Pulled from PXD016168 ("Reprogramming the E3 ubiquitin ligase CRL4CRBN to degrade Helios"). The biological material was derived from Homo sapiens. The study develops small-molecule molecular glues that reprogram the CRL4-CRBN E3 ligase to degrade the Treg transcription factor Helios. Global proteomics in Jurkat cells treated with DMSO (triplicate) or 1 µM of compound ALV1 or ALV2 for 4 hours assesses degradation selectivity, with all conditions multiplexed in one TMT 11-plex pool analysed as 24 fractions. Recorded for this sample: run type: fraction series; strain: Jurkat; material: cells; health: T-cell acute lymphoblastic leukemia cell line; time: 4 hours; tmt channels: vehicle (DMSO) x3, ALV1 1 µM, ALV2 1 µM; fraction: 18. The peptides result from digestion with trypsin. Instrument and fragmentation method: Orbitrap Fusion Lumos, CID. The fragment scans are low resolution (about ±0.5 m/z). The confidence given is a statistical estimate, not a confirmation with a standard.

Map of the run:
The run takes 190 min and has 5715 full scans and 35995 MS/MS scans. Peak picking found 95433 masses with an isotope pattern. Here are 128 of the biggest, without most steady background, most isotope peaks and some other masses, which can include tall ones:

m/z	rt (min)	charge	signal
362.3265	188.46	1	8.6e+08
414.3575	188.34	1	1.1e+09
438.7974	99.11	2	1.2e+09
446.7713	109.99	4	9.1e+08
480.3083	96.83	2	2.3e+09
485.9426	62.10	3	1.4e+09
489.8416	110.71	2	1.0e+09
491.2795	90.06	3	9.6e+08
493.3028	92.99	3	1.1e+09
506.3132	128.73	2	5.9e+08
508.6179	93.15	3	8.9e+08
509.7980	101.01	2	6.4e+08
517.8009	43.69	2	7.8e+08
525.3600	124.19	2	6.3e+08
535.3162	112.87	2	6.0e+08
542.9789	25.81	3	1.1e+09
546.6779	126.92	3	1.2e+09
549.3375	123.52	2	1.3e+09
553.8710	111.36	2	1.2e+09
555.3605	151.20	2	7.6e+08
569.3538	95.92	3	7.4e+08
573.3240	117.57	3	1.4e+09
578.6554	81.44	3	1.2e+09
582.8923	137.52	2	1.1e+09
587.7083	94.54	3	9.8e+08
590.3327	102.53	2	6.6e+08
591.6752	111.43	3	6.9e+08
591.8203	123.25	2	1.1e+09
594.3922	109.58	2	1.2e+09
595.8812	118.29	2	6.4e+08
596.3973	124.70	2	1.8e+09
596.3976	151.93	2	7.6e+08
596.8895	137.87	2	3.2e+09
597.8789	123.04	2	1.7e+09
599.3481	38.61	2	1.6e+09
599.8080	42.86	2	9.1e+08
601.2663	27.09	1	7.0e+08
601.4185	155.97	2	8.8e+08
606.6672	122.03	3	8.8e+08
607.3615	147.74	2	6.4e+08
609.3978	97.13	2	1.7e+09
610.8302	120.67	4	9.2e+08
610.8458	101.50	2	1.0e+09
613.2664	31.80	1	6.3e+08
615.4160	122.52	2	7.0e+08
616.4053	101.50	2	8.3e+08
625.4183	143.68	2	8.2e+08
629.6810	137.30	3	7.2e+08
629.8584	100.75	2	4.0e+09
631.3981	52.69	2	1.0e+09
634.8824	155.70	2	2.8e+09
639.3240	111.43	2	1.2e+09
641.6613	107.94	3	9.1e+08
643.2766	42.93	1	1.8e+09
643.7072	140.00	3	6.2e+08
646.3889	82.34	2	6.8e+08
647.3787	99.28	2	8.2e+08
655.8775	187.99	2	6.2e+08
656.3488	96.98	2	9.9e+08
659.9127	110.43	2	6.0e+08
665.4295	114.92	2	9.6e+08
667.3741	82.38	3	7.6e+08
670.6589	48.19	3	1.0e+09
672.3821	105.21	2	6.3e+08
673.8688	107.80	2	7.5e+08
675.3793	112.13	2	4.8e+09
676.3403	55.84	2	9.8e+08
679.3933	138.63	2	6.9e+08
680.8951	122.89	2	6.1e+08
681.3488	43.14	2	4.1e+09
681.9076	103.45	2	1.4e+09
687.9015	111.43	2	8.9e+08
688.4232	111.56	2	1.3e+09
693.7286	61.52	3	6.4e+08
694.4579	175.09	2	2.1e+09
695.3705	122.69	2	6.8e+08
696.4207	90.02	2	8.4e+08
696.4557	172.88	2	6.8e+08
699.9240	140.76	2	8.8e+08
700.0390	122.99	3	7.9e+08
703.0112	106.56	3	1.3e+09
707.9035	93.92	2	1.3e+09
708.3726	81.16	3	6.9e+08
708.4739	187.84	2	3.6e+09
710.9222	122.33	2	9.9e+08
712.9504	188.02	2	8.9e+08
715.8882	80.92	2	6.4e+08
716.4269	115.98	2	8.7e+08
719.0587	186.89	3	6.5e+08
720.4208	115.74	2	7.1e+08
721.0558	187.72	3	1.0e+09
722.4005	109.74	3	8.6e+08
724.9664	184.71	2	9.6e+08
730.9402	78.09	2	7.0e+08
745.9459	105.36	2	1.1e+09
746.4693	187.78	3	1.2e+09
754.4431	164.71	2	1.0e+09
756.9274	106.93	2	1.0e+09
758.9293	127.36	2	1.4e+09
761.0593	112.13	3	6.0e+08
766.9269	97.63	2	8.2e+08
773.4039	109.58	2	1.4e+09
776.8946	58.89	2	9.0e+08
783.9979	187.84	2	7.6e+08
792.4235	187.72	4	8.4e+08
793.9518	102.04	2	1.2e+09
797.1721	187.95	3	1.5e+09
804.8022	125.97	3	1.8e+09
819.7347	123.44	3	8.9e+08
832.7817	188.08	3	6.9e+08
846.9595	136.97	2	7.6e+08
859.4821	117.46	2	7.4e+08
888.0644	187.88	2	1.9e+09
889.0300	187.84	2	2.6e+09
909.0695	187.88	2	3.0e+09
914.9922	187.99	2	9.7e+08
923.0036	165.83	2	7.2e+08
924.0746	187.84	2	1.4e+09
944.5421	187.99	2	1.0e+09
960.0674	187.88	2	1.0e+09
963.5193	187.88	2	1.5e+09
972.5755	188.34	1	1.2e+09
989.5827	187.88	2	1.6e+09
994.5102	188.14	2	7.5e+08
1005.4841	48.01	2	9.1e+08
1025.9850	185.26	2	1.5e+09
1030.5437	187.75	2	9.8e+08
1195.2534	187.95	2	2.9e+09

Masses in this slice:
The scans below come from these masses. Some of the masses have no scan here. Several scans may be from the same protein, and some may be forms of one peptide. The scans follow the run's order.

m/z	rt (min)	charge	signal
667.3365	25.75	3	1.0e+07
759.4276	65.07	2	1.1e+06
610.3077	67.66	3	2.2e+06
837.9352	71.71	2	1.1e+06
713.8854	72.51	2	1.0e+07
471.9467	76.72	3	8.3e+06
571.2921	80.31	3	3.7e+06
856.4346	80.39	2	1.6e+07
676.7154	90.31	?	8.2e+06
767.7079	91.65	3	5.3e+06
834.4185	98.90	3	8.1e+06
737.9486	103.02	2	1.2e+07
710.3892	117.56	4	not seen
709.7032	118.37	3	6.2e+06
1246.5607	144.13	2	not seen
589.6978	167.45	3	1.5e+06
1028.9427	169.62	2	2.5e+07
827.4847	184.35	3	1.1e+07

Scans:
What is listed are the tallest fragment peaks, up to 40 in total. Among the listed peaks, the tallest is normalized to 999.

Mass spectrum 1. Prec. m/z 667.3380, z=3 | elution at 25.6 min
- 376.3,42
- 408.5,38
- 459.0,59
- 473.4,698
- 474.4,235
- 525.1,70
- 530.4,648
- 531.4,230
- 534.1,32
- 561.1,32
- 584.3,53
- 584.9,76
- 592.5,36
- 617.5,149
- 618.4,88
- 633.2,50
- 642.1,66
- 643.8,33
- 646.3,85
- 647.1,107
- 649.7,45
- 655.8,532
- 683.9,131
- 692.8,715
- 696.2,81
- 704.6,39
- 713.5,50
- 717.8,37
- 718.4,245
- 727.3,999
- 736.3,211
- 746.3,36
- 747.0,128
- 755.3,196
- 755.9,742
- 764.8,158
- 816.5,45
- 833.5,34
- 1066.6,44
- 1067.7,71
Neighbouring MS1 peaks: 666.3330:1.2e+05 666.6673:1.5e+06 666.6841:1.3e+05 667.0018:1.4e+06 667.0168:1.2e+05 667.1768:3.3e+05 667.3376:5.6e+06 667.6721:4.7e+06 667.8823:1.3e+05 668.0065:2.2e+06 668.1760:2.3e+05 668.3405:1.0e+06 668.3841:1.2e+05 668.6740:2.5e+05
Fragment ions:
376.3  y1
473.4  y2
474.4  y2+i
530.4  y3
531.4  y3+i
534.1  b8(2+)
617.5  y4
649.7  y10(2+)
692.8  b11(2+)
718.4  y5
736.3  b12(2+)
755.3  b13-H2O(2+)
764.8  b13(2+)
833.5  y6
1066.6  b8
Possible sequences:
1. [TMT6plex]-EQGTGNSYTDTSGPK[TMT6plex] [0.99]

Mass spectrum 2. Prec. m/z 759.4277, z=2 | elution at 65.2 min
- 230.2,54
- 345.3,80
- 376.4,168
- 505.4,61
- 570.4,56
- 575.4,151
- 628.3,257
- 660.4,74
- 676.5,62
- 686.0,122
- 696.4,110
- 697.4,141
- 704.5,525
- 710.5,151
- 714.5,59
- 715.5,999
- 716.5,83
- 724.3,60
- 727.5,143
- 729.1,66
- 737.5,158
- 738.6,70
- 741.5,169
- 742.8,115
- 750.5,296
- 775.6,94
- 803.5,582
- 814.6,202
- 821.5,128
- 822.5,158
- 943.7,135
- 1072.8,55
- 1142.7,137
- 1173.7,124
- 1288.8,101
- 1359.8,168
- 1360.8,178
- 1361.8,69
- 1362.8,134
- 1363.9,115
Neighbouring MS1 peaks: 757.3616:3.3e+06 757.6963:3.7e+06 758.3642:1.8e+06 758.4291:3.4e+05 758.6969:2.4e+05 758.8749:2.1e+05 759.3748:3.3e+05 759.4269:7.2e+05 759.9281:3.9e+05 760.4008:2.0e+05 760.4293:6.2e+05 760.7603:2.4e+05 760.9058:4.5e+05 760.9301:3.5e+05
Fragment ions:
345.3  b1
376.4  y1
505.4  y2
575.4  b3
676.5  a4
704.5  b4
715.5  y4
716.5  y4+i
750.5  parent-H2O(2+)
803.5  b5
814.6  y5
943.7  y6
1072.8  y7
1142.7  b8
1173.7  y8
Possible sequences:
1. [TMT6plex]-DTQ[Deamidated]EVPLEK[TMT6plex] [0.99]

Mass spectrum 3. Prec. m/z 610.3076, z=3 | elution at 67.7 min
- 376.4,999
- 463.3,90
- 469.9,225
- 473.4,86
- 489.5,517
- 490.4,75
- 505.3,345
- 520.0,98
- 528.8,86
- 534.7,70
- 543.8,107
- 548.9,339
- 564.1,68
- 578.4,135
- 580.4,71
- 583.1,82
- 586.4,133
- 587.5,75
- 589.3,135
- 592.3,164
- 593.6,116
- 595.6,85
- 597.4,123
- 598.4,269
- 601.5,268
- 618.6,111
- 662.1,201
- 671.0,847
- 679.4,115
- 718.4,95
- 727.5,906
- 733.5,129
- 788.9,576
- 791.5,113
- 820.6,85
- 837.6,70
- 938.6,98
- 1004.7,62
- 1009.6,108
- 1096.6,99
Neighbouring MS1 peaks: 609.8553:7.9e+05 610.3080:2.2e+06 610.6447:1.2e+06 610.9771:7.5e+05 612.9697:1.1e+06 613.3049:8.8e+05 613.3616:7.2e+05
Fragment ions:
376.4  y1
469.9  b6(2+)
489.5  y2
490.4  y2+i
505.3  b7(2+) or a3
520.0  y7(2+)
548.9  b8(2+)
597.4  b9-H2O(2+)
601.5  y3-NH3
618.6  y3
662.1  b10-H2O(2+)
671.0  b10(2+)
718.4  b11-H2O(2+)
727.5  b11(2+)
733.5  y4
791.5  b5
820.6  y5
938.6  b6
1009.6  b7
1096.6  b8
Possible sequences:
1. [TMT6plex]-MTAEEM[Oxidation]ASDELK[TMT6plex] [0.98]

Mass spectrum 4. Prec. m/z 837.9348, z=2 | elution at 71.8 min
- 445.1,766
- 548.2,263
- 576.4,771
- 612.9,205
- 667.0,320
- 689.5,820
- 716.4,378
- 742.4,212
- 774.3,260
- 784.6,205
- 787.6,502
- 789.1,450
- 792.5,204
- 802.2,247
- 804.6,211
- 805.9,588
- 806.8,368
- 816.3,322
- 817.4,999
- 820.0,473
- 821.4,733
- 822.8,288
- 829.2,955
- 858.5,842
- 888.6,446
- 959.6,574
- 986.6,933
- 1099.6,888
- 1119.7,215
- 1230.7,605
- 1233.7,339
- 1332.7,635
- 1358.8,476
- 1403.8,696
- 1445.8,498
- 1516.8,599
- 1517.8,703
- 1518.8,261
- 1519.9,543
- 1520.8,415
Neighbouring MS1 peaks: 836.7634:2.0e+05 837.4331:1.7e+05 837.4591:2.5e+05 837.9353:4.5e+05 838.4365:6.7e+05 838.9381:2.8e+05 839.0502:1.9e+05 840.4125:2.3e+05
Fragment ions:
576.4  b3
689.5  b4
716.4  y6
787.6  y7
829.2  parent-H2O(2+)
858.5  y8
888.6  b6
959.6  b7
986.6  y9
1099.6  y10
1119.7  b8
1230.7  y11
1233.7  b9
1332.7  b10
1358.8  y12
1403.8  b11
Possible sequences:
1. [TMT6plex]-SQMLQAAC[Carbamidomethyl]NVAPR [0.99]

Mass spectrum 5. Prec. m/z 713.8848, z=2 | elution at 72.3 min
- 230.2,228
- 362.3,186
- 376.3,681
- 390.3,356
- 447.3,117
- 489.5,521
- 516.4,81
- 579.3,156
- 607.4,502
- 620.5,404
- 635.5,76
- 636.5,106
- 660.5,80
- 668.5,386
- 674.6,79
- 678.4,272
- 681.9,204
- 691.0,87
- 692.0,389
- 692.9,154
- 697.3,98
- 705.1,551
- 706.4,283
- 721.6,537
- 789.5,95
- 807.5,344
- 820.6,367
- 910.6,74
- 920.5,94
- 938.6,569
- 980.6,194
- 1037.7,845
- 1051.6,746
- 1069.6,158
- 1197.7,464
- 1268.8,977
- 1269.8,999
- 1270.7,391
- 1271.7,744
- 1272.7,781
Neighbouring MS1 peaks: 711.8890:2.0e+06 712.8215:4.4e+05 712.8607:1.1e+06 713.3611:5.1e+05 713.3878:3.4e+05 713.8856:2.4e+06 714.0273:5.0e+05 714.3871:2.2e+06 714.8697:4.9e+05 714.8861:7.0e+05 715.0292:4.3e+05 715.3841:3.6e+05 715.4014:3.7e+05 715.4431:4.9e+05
Fragment ions:
362.3  a1
376.3  y1
390.3  b1
447.3  b2
489.5  y2
579.3  a3
607.4  b3
620.5  y3
678.4  a4
705.1  parent-H2O(2+)
706.4  b4
721.6  y4
789.5  b5-H2O
807.5  b5
820.6  y5
910.6  a6
920.5  b6-H2O
938.6  b6
980.6  y6
1037.7  y7
1051.6  b7
Possible sequences:
1. [TMT6plex]-C[Carbamidomethyl]GC[Carbamidomethyl]VTMLK[TMT6plex] [0.99]

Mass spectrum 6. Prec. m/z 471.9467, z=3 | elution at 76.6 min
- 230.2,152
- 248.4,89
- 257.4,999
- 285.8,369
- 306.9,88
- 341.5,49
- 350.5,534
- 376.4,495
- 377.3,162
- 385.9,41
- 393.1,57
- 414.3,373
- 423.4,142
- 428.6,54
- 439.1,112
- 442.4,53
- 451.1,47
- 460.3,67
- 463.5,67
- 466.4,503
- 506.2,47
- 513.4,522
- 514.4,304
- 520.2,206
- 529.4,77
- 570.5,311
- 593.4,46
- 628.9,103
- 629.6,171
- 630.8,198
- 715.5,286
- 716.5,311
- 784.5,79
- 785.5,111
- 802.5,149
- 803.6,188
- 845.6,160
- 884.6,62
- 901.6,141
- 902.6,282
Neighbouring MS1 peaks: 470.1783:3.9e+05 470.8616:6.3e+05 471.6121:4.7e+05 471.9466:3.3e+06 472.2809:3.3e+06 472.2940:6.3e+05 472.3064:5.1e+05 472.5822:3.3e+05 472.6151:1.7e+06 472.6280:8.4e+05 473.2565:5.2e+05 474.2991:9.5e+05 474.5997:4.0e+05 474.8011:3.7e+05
Fragment ions:
257.4  y2(2+)
306.9  y3(2+)
341.5  y4-H2O(2+)
350.5  y4(2+)
376.4  y1
377.3  y1+i
414.3  b2
442.4  b6-H2O(2+)
466.4  parent-H2O(3+)
513.4  y2
520.2  b7(2+)
715.5  b4
784.5  b5-H2O
802.5  b5
901.6  b6
Possible sequences:
1. [TMT6plex]-ALWDSVHK[TMT6plex] [0.99]

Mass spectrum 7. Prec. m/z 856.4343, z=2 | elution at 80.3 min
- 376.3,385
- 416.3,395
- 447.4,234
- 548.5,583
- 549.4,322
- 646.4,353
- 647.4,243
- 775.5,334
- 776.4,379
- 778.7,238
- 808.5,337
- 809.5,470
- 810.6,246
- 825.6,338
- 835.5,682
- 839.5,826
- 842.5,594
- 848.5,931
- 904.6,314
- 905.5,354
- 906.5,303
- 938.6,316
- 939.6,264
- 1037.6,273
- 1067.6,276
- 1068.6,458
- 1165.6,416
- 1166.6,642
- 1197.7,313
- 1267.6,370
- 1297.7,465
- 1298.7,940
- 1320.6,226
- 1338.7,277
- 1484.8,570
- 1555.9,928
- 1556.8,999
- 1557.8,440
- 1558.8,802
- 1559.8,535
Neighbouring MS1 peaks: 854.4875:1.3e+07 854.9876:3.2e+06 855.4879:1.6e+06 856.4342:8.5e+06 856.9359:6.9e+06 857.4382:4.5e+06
Fragment ions:
376.3  y1
416.3  b1
447.4  y2
548.5  y3
646.4  b3
775.5  b4
808.5  y5
904.6  b5
Possible sequences:
1. [TMT6plex]-WTEEEMETAK[TMT6plex] [0.90]

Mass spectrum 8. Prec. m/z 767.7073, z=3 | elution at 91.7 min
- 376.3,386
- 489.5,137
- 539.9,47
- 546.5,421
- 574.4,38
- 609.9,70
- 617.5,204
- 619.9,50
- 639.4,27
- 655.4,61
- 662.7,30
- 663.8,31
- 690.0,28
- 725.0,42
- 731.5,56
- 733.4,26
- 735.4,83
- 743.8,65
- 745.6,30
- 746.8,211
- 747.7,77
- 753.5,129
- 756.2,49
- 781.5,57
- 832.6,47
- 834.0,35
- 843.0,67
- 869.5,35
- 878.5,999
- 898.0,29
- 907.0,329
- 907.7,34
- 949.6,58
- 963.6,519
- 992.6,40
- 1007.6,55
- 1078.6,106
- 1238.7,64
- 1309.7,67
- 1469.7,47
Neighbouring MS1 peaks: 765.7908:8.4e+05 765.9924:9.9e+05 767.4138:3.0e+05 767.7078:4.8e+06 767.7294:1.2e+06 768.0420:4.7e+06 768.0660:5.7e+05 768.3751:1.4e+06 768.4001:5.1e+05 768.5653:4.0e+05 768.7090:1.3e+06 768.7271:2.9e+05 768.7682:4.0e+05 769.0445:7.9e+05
Fragment ions:
376.3  y1
489.5  y2
546.5  y3
617.5  y4
619.9  b8(2+)
655.4  b9(2+)
735.4  b10(2+)
745.6  y5
753.5  a4
781.5  b4
832.6  y6
834.0  b12-H2O(2+)
843.0  b12(2+)
869.5  b13-H2O(2+)
878.5  b5 or b13(2+)
907.0  b14(2+)
963.6  b15(2+)
992.6  y7
1007.6  b6
1078.6  b7
1238.7  b8
1309.7  b9
1469.7  b10
Possible sequences:
1. [TMT6plex]-LYC[Carbamidomethyl]DPEAC[Carbamidomethyl]AC[Carbamidomethyl]SQAGIK[TMT6plex] [0.99]

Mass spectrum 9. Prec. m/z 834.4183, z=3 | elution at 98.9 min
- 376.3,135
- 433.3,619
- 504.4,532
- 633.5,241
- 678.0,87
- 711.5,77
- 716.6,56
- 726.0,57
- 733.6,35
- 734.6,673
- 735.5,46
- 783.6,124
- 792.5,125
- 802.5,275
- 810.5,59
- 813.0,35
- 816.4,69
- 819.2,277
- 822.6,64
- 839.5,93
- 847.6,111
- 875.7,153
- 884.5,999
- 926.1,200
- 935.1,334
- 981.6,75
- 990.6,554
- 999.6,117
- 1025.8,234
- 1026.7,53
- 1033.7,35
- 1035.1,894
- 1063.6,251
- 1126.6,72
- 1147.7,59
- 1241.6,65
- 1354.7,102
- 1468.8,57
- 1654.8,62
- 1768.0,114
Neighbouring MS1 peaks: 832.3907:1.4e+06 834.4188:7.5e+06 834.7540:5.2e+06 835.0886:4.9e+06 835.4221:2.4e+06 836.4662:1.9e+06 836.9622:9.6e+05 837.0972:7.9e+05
Fragment ions:
376.3  y1
433.3  y2
504.4  y3
633.5  y4
678.0  b11(2+)
711.5  b5
716.6  y5-H2O
726.0  b12-H2O(2+)
734.6  y5
735.5  y5+i
783.6  b13-H2O(2+)
792.5  b13(2+)
819.2  b14-H2O(2+)
839.5  b6
847.6  y6
875.7  b15-H2O(2+)
884.5  b15(2+)
926.1  b16-H2O(2+)
935.1  b16(2+)
990.6  b17-H2O(2+)
999.6  b17(2+)
1033.7  y8
1035.1  b18(2+)
1063.6  b19(2+)
1126.6  b9
1147.7  y9
1241.6  b10
1354.7  b11
1468.8  b12
1654.8  b14
1768.0  b15
Possible sequences:
1. [TMT6plex]-SSSGYQGETDLNDAITEAGK[TMT6plex] [0.99]

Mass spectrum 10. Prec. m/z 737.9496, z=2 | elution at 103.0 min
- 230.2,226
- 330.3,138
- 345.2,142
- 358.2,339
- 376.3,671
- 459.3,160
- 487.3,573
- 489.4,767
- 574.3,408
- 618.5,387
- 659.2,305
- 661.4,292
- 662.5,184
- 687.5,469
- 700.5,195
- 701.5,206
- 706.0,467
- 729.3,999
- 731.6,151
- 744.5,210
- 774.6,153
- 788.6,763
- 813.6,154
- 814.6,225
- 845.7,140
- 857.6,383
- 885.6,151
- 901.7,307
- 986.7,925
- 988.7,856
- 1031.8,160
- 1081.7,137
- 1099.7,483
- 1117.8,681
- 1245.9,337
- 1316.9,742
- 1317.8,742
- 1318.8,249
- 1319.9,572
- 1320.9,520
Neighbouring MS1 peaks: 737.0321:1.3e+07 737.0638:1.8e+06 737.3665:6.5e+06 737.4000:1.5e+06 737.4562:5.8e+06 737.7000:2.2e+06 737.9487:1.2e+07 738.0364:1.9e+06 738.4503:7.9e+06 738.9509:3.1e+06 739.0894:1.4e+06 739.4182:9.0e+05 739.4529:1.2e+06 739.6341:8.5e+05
Fragment ions:
330.3  a1
358.2  b1
376.3  y1
459.3  a2
487.3  b2
489.4  y2
574.3  b3
618.5  y3
687.5  b4
729.3  parent-H2O(2+)
731.6  y4
744.5  b5
788.6  y5
857.6  b6
901.7  y6
986.7  b7
988.7  y7
1081.7  b8-H2O
1099.7  b8
1117.8  y8
Possible sequences:
1. [TMT6plex]-QESLGLELK[TMT6plex] [0.99]

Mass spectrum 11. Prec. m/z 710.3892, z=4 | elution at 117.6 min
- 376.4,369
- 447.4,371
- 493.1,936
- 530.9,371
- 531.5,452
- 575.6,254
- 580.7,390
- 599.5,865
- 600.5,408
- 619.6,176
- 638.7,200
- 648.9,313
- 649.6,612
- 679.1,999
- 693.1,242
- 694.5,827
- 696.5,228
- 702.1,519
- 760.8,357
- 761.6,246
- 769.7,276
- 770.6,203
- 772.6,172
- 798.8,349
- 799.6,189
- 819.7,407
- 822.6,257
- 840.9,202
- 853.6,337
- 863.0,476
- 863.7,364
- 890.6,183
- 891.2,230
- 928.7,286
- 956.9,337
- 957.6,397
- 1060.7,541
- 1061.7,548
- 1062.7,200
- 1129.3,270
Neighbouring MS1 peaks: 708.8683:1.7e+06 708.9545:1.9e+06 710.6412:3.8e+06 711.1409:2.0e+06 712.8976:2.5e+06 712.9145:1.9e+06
Fragment ions:
376.4  y1
447.4  y2
575.6  y13(3+)
580.7  y8(2+)
599.5  b4
600.5  b4+i
769.7  y11(2+)
799.6  b6
840.9  b14(2+)
863.0  y13(2+)
956.9  y15(2+)
1060.7  y7
Possible sequences:
1. [TMT6plex]-QIGAISQGMSVQLHVPYSEHAK[TMT6plex] [0.99]

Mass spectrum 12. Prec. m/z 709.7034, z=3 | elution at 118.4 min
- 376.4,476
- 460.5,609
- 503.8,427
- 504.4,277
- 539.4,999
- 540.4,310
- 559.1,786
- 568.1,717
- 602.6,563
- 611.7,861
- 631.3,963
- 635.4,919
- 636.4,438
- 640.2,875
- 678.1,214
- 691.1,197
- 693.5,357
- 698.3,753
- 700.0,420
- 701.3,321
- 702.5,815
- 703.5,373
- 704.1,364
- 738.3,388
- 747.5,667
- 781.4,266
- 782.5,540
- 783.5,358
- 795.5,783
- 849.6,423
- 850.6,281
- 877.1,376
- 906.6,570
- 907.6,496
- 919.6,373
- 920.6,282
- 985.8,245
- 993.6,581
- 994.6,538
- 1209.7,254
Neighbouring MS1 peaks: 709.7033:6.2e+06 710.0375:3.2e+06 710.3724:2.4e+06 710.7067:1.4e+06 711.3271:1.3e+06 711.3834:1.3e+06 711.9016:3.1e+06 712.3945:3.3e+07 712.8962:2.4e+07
Fragment ions:
376.4  y1
460.5  b5(2+)
503.8  b6(2+)
539.4  y2
540.4  y2+i
568.1  b7(2+)
611.7  b8(2+)
635.4  b3
636.4  b3+i
640.2  b9(2+)
702.5  y3
703.5  y3+i
782.5  b4
849.6  y4
850.6  y4+i
906.6  y5
919.6  b5
920.6  b5+i
993.6  y6
Possible sequences:
1. [TMT6plex]-YIEFHSQSGFYYK[TMT6plex] [0.99]

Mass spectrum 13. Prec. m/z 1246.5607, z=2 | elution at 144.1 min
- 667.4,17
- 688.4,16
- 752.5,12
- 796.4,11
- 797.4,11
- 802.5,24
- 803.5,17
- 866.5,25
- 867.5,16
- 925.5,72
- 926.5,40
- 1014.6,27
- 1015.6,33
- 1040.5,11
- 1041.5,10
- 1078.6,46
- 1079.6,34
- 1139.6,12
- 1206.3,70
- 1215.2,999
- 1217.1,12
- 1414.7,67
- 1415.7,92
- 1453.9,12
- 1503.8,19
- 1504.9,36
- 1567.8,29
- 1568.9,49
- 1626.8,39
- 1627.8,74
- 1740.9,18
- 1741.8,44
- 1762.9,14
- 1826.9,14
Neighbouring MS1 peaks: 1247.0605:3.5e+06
Fragment ions:
667.4  y5
752.5  b4
866.5  b5
867.5  b5+i
925.5  y7
1040.5  y8
1078.6  b7
1079.6  b7+i
1414.7  y11
1567.8  b11
1626.8  y13
Possible sequences:
1. [TMT6plex]-VM[Oxidation]FENPDFQVDEESEEFR [0.90]

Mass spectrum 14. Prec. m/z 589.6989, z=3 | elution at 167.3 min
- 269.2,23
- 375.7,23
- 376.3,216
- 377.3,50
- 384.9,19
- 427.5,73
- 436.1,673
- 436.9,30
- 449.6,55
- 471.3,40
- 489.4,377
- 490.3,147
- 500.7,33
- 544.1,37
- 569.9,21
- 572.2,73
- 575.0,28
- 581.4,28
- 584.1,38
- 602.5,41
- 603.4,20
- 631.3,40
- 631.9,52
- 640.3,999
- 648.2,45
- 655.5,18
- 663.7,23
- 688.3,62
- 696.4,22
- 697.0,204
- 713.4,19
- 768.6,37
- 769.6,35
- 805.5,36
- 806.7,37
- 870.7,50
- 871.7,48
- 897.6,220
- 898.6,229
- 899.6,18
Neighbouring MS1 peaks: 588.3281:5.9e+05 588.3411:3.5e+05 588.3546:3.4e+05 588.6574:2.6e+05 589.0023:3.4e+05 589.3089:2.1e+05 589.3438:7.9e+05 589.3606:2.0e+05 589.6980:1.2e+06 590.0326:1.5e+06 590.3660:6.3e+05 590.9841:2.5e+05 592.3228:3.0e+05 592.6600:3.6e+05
Fragment ions:
376.3  y1
377.3  y1+i
436.1  y6(2+)
471.3  b2
489.4  y2
490.3  y2+i
602.5  y3
603.4  y3+i
640.3  b10(2+)
655.5  b4
768.6  b5
870.7  y6
897.6  b6
Possible sequences:
1. [TMT6plex]-QLPSIEPGNLLK[TMT6plex] [0.99]

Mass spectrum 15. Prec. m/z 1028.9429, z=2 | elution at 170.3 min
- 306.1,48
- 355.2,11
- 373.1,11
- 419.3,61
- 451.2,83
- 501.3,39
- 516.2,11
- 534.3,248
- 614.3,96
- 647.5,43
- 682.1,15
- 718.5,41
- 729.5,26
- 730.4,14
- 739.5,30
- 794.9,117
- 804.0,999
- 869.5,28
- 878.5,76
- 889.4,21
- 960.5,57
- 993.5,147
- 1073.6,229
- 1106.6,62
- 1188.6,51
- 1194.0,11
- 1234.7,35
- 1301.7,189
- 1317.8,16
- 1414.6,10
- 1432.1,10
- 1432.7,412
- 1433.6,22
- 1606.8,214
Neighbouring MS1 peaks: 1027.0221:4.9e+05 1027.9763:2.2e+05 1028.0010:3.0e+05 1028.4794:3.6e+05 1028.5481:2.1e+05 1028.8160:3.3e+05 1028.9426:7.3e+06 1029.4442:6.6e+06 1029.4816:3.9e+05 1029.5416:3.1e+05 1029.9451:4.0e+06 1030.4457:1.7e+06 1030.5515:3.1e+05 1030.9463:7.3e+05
Fragment ions: no ion series assigned
Possible sequences: unidentified

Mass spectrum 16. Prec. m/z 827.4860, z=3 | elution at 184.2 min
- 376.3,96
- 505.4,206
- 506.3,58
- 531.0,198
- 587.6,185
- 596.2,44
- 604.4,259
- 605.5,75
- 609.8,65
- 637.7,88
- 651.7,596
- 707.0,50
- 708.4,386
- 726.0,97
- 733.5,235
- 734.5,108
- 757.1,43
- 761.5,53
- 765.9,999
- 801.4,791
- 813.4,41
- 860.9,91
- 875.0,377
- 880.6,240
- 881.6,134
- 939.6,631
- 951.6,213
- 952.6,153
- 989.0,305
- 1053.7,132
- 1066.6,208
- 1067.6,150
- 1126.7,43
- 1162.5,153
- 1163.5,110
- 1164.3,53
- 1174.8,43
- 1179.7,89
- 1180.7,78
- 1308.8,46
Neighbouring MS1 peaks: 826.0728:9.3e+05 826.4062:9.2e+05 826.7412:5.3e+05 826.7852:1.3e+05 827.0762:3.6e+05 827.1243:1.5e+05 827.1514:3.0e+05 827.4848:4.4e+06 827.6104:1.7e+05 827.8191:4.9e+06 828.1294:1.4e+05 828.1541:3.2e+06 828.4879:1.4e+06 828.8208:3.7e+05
Fragment ions:
376.3  y1
505.4  y2
506.3  y2+i
531.0  b5(2+)
587.6  b6(2+)
604.4  y3
605.5  y3+i
651.7  b7(2+)
708.4  b8(2+)
733.5  y4
734.5  y4+i
765.9  b9(2+)
801.4  b10(2+)
875.0  b11(2+)
880.6  y5
881.6  y5+i
951.6  y6
952.6  y6+i
989.0  b13(2+)
1066.6  y7
1067.6  y7+i
1179.7  y8
1180.7  y8+i
Possible sequences:
1. [TMT6plex]-TK[TMT6plex]PFQLQLDAFEVEK[TMT6plex] [0.99]

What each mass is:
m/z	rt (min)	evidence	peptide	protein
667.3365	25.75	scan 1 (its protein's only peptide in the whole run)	[TMT6plex]-EQGTGNSYTDTSGPK[TMT6plex]	AFF4 (rests on one peptide)
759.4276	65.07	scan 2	[TMT6plex]-DTQ[Deamidated]EVPLEK[TMT6plex]	YTHDF2 (or a close relative)
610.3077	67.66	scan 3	[TMT6plex]-MTAEEM[Oxidation]ASDELK[TMT6plex]	TCEA1
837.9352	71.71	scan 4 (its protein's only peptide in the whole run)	[TMT6plex]-SQMLQAAC[Carbamidomethyl]NVAPR	MCM8 (rests on one peptide)
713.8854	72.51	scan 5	[TMT6plex]-C[Carbamidomethyl]GC[Carbamidomethyl]VTMLK[TMT6plex]	MED16
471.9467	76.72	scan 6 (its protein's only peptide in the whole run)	[TMT6plex]-ALWDSVHK[TMT6plex]	CENPL (rests on one peptide)
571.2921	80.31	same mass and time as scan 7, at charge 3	[TMT6plex]-WTEEEMETAK[TMT6plex]	NCOR2
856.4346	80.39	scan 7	[TMT6plex]-WTEEEMETAK[TMT6plex]	NCOR2
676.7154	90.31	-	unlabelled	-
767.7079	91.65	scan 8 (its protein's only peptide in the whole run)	[TMT6plex]-LYC[Carbamidomethyl]DPEAC[Carbamidomethyl]AC[Carbamidomethyl]SQAGIK[TMT6plex]	CSRNP2 (rests on one peptide)
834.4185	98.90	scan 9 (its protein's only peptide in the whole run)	[TMT6plex]-SSSGYQGETDLNDAITEAGK[TMT6plex]	SNX9 (rests on one peptide)
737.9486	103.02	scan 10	[TMT6plex]-QESLGLELK[TMT6plex]	ZNF318
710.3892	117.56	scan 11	[TMT6plex]-QIGAISQGMSVQLHVPYSEHAK[TMT6plex]	NCOR2
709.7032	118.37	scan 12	[TMT6plex]-YIEFHSQSGFYYK[TMT6plex]	NOL10
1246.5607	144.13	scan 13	[TMT6plex]-VM[Oxidation]FENPDFQVDEESEEFR	NOL10
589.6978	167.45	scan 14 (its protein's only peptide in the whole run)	[TMT6plex]-QLPSIEPGNLLK[TMT6plex]	HELB (rests on one peptide)
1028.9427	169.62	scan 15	unlabelled	-
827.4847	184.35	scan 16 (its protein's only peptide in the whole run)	[TMT6plex]-TK[TMT6plex]PFQLQLDAFEVEK[TMT6plex]	HMMR (rests on one peptide)

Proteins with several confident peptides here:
- Scans 7 and 11: 2 peptides of Nuclear receptor corepressor 2 (NCOR2, Q9Y618). These scans cover residues 615-624 and 1121-1142 of its 2514 residues.
- Scans 12 and 13: 2 peptides of Nucleolar protein 10 (NOL10, Q9BSC4). These scans cover residues 118-130 and 487-504 of its 688 residues.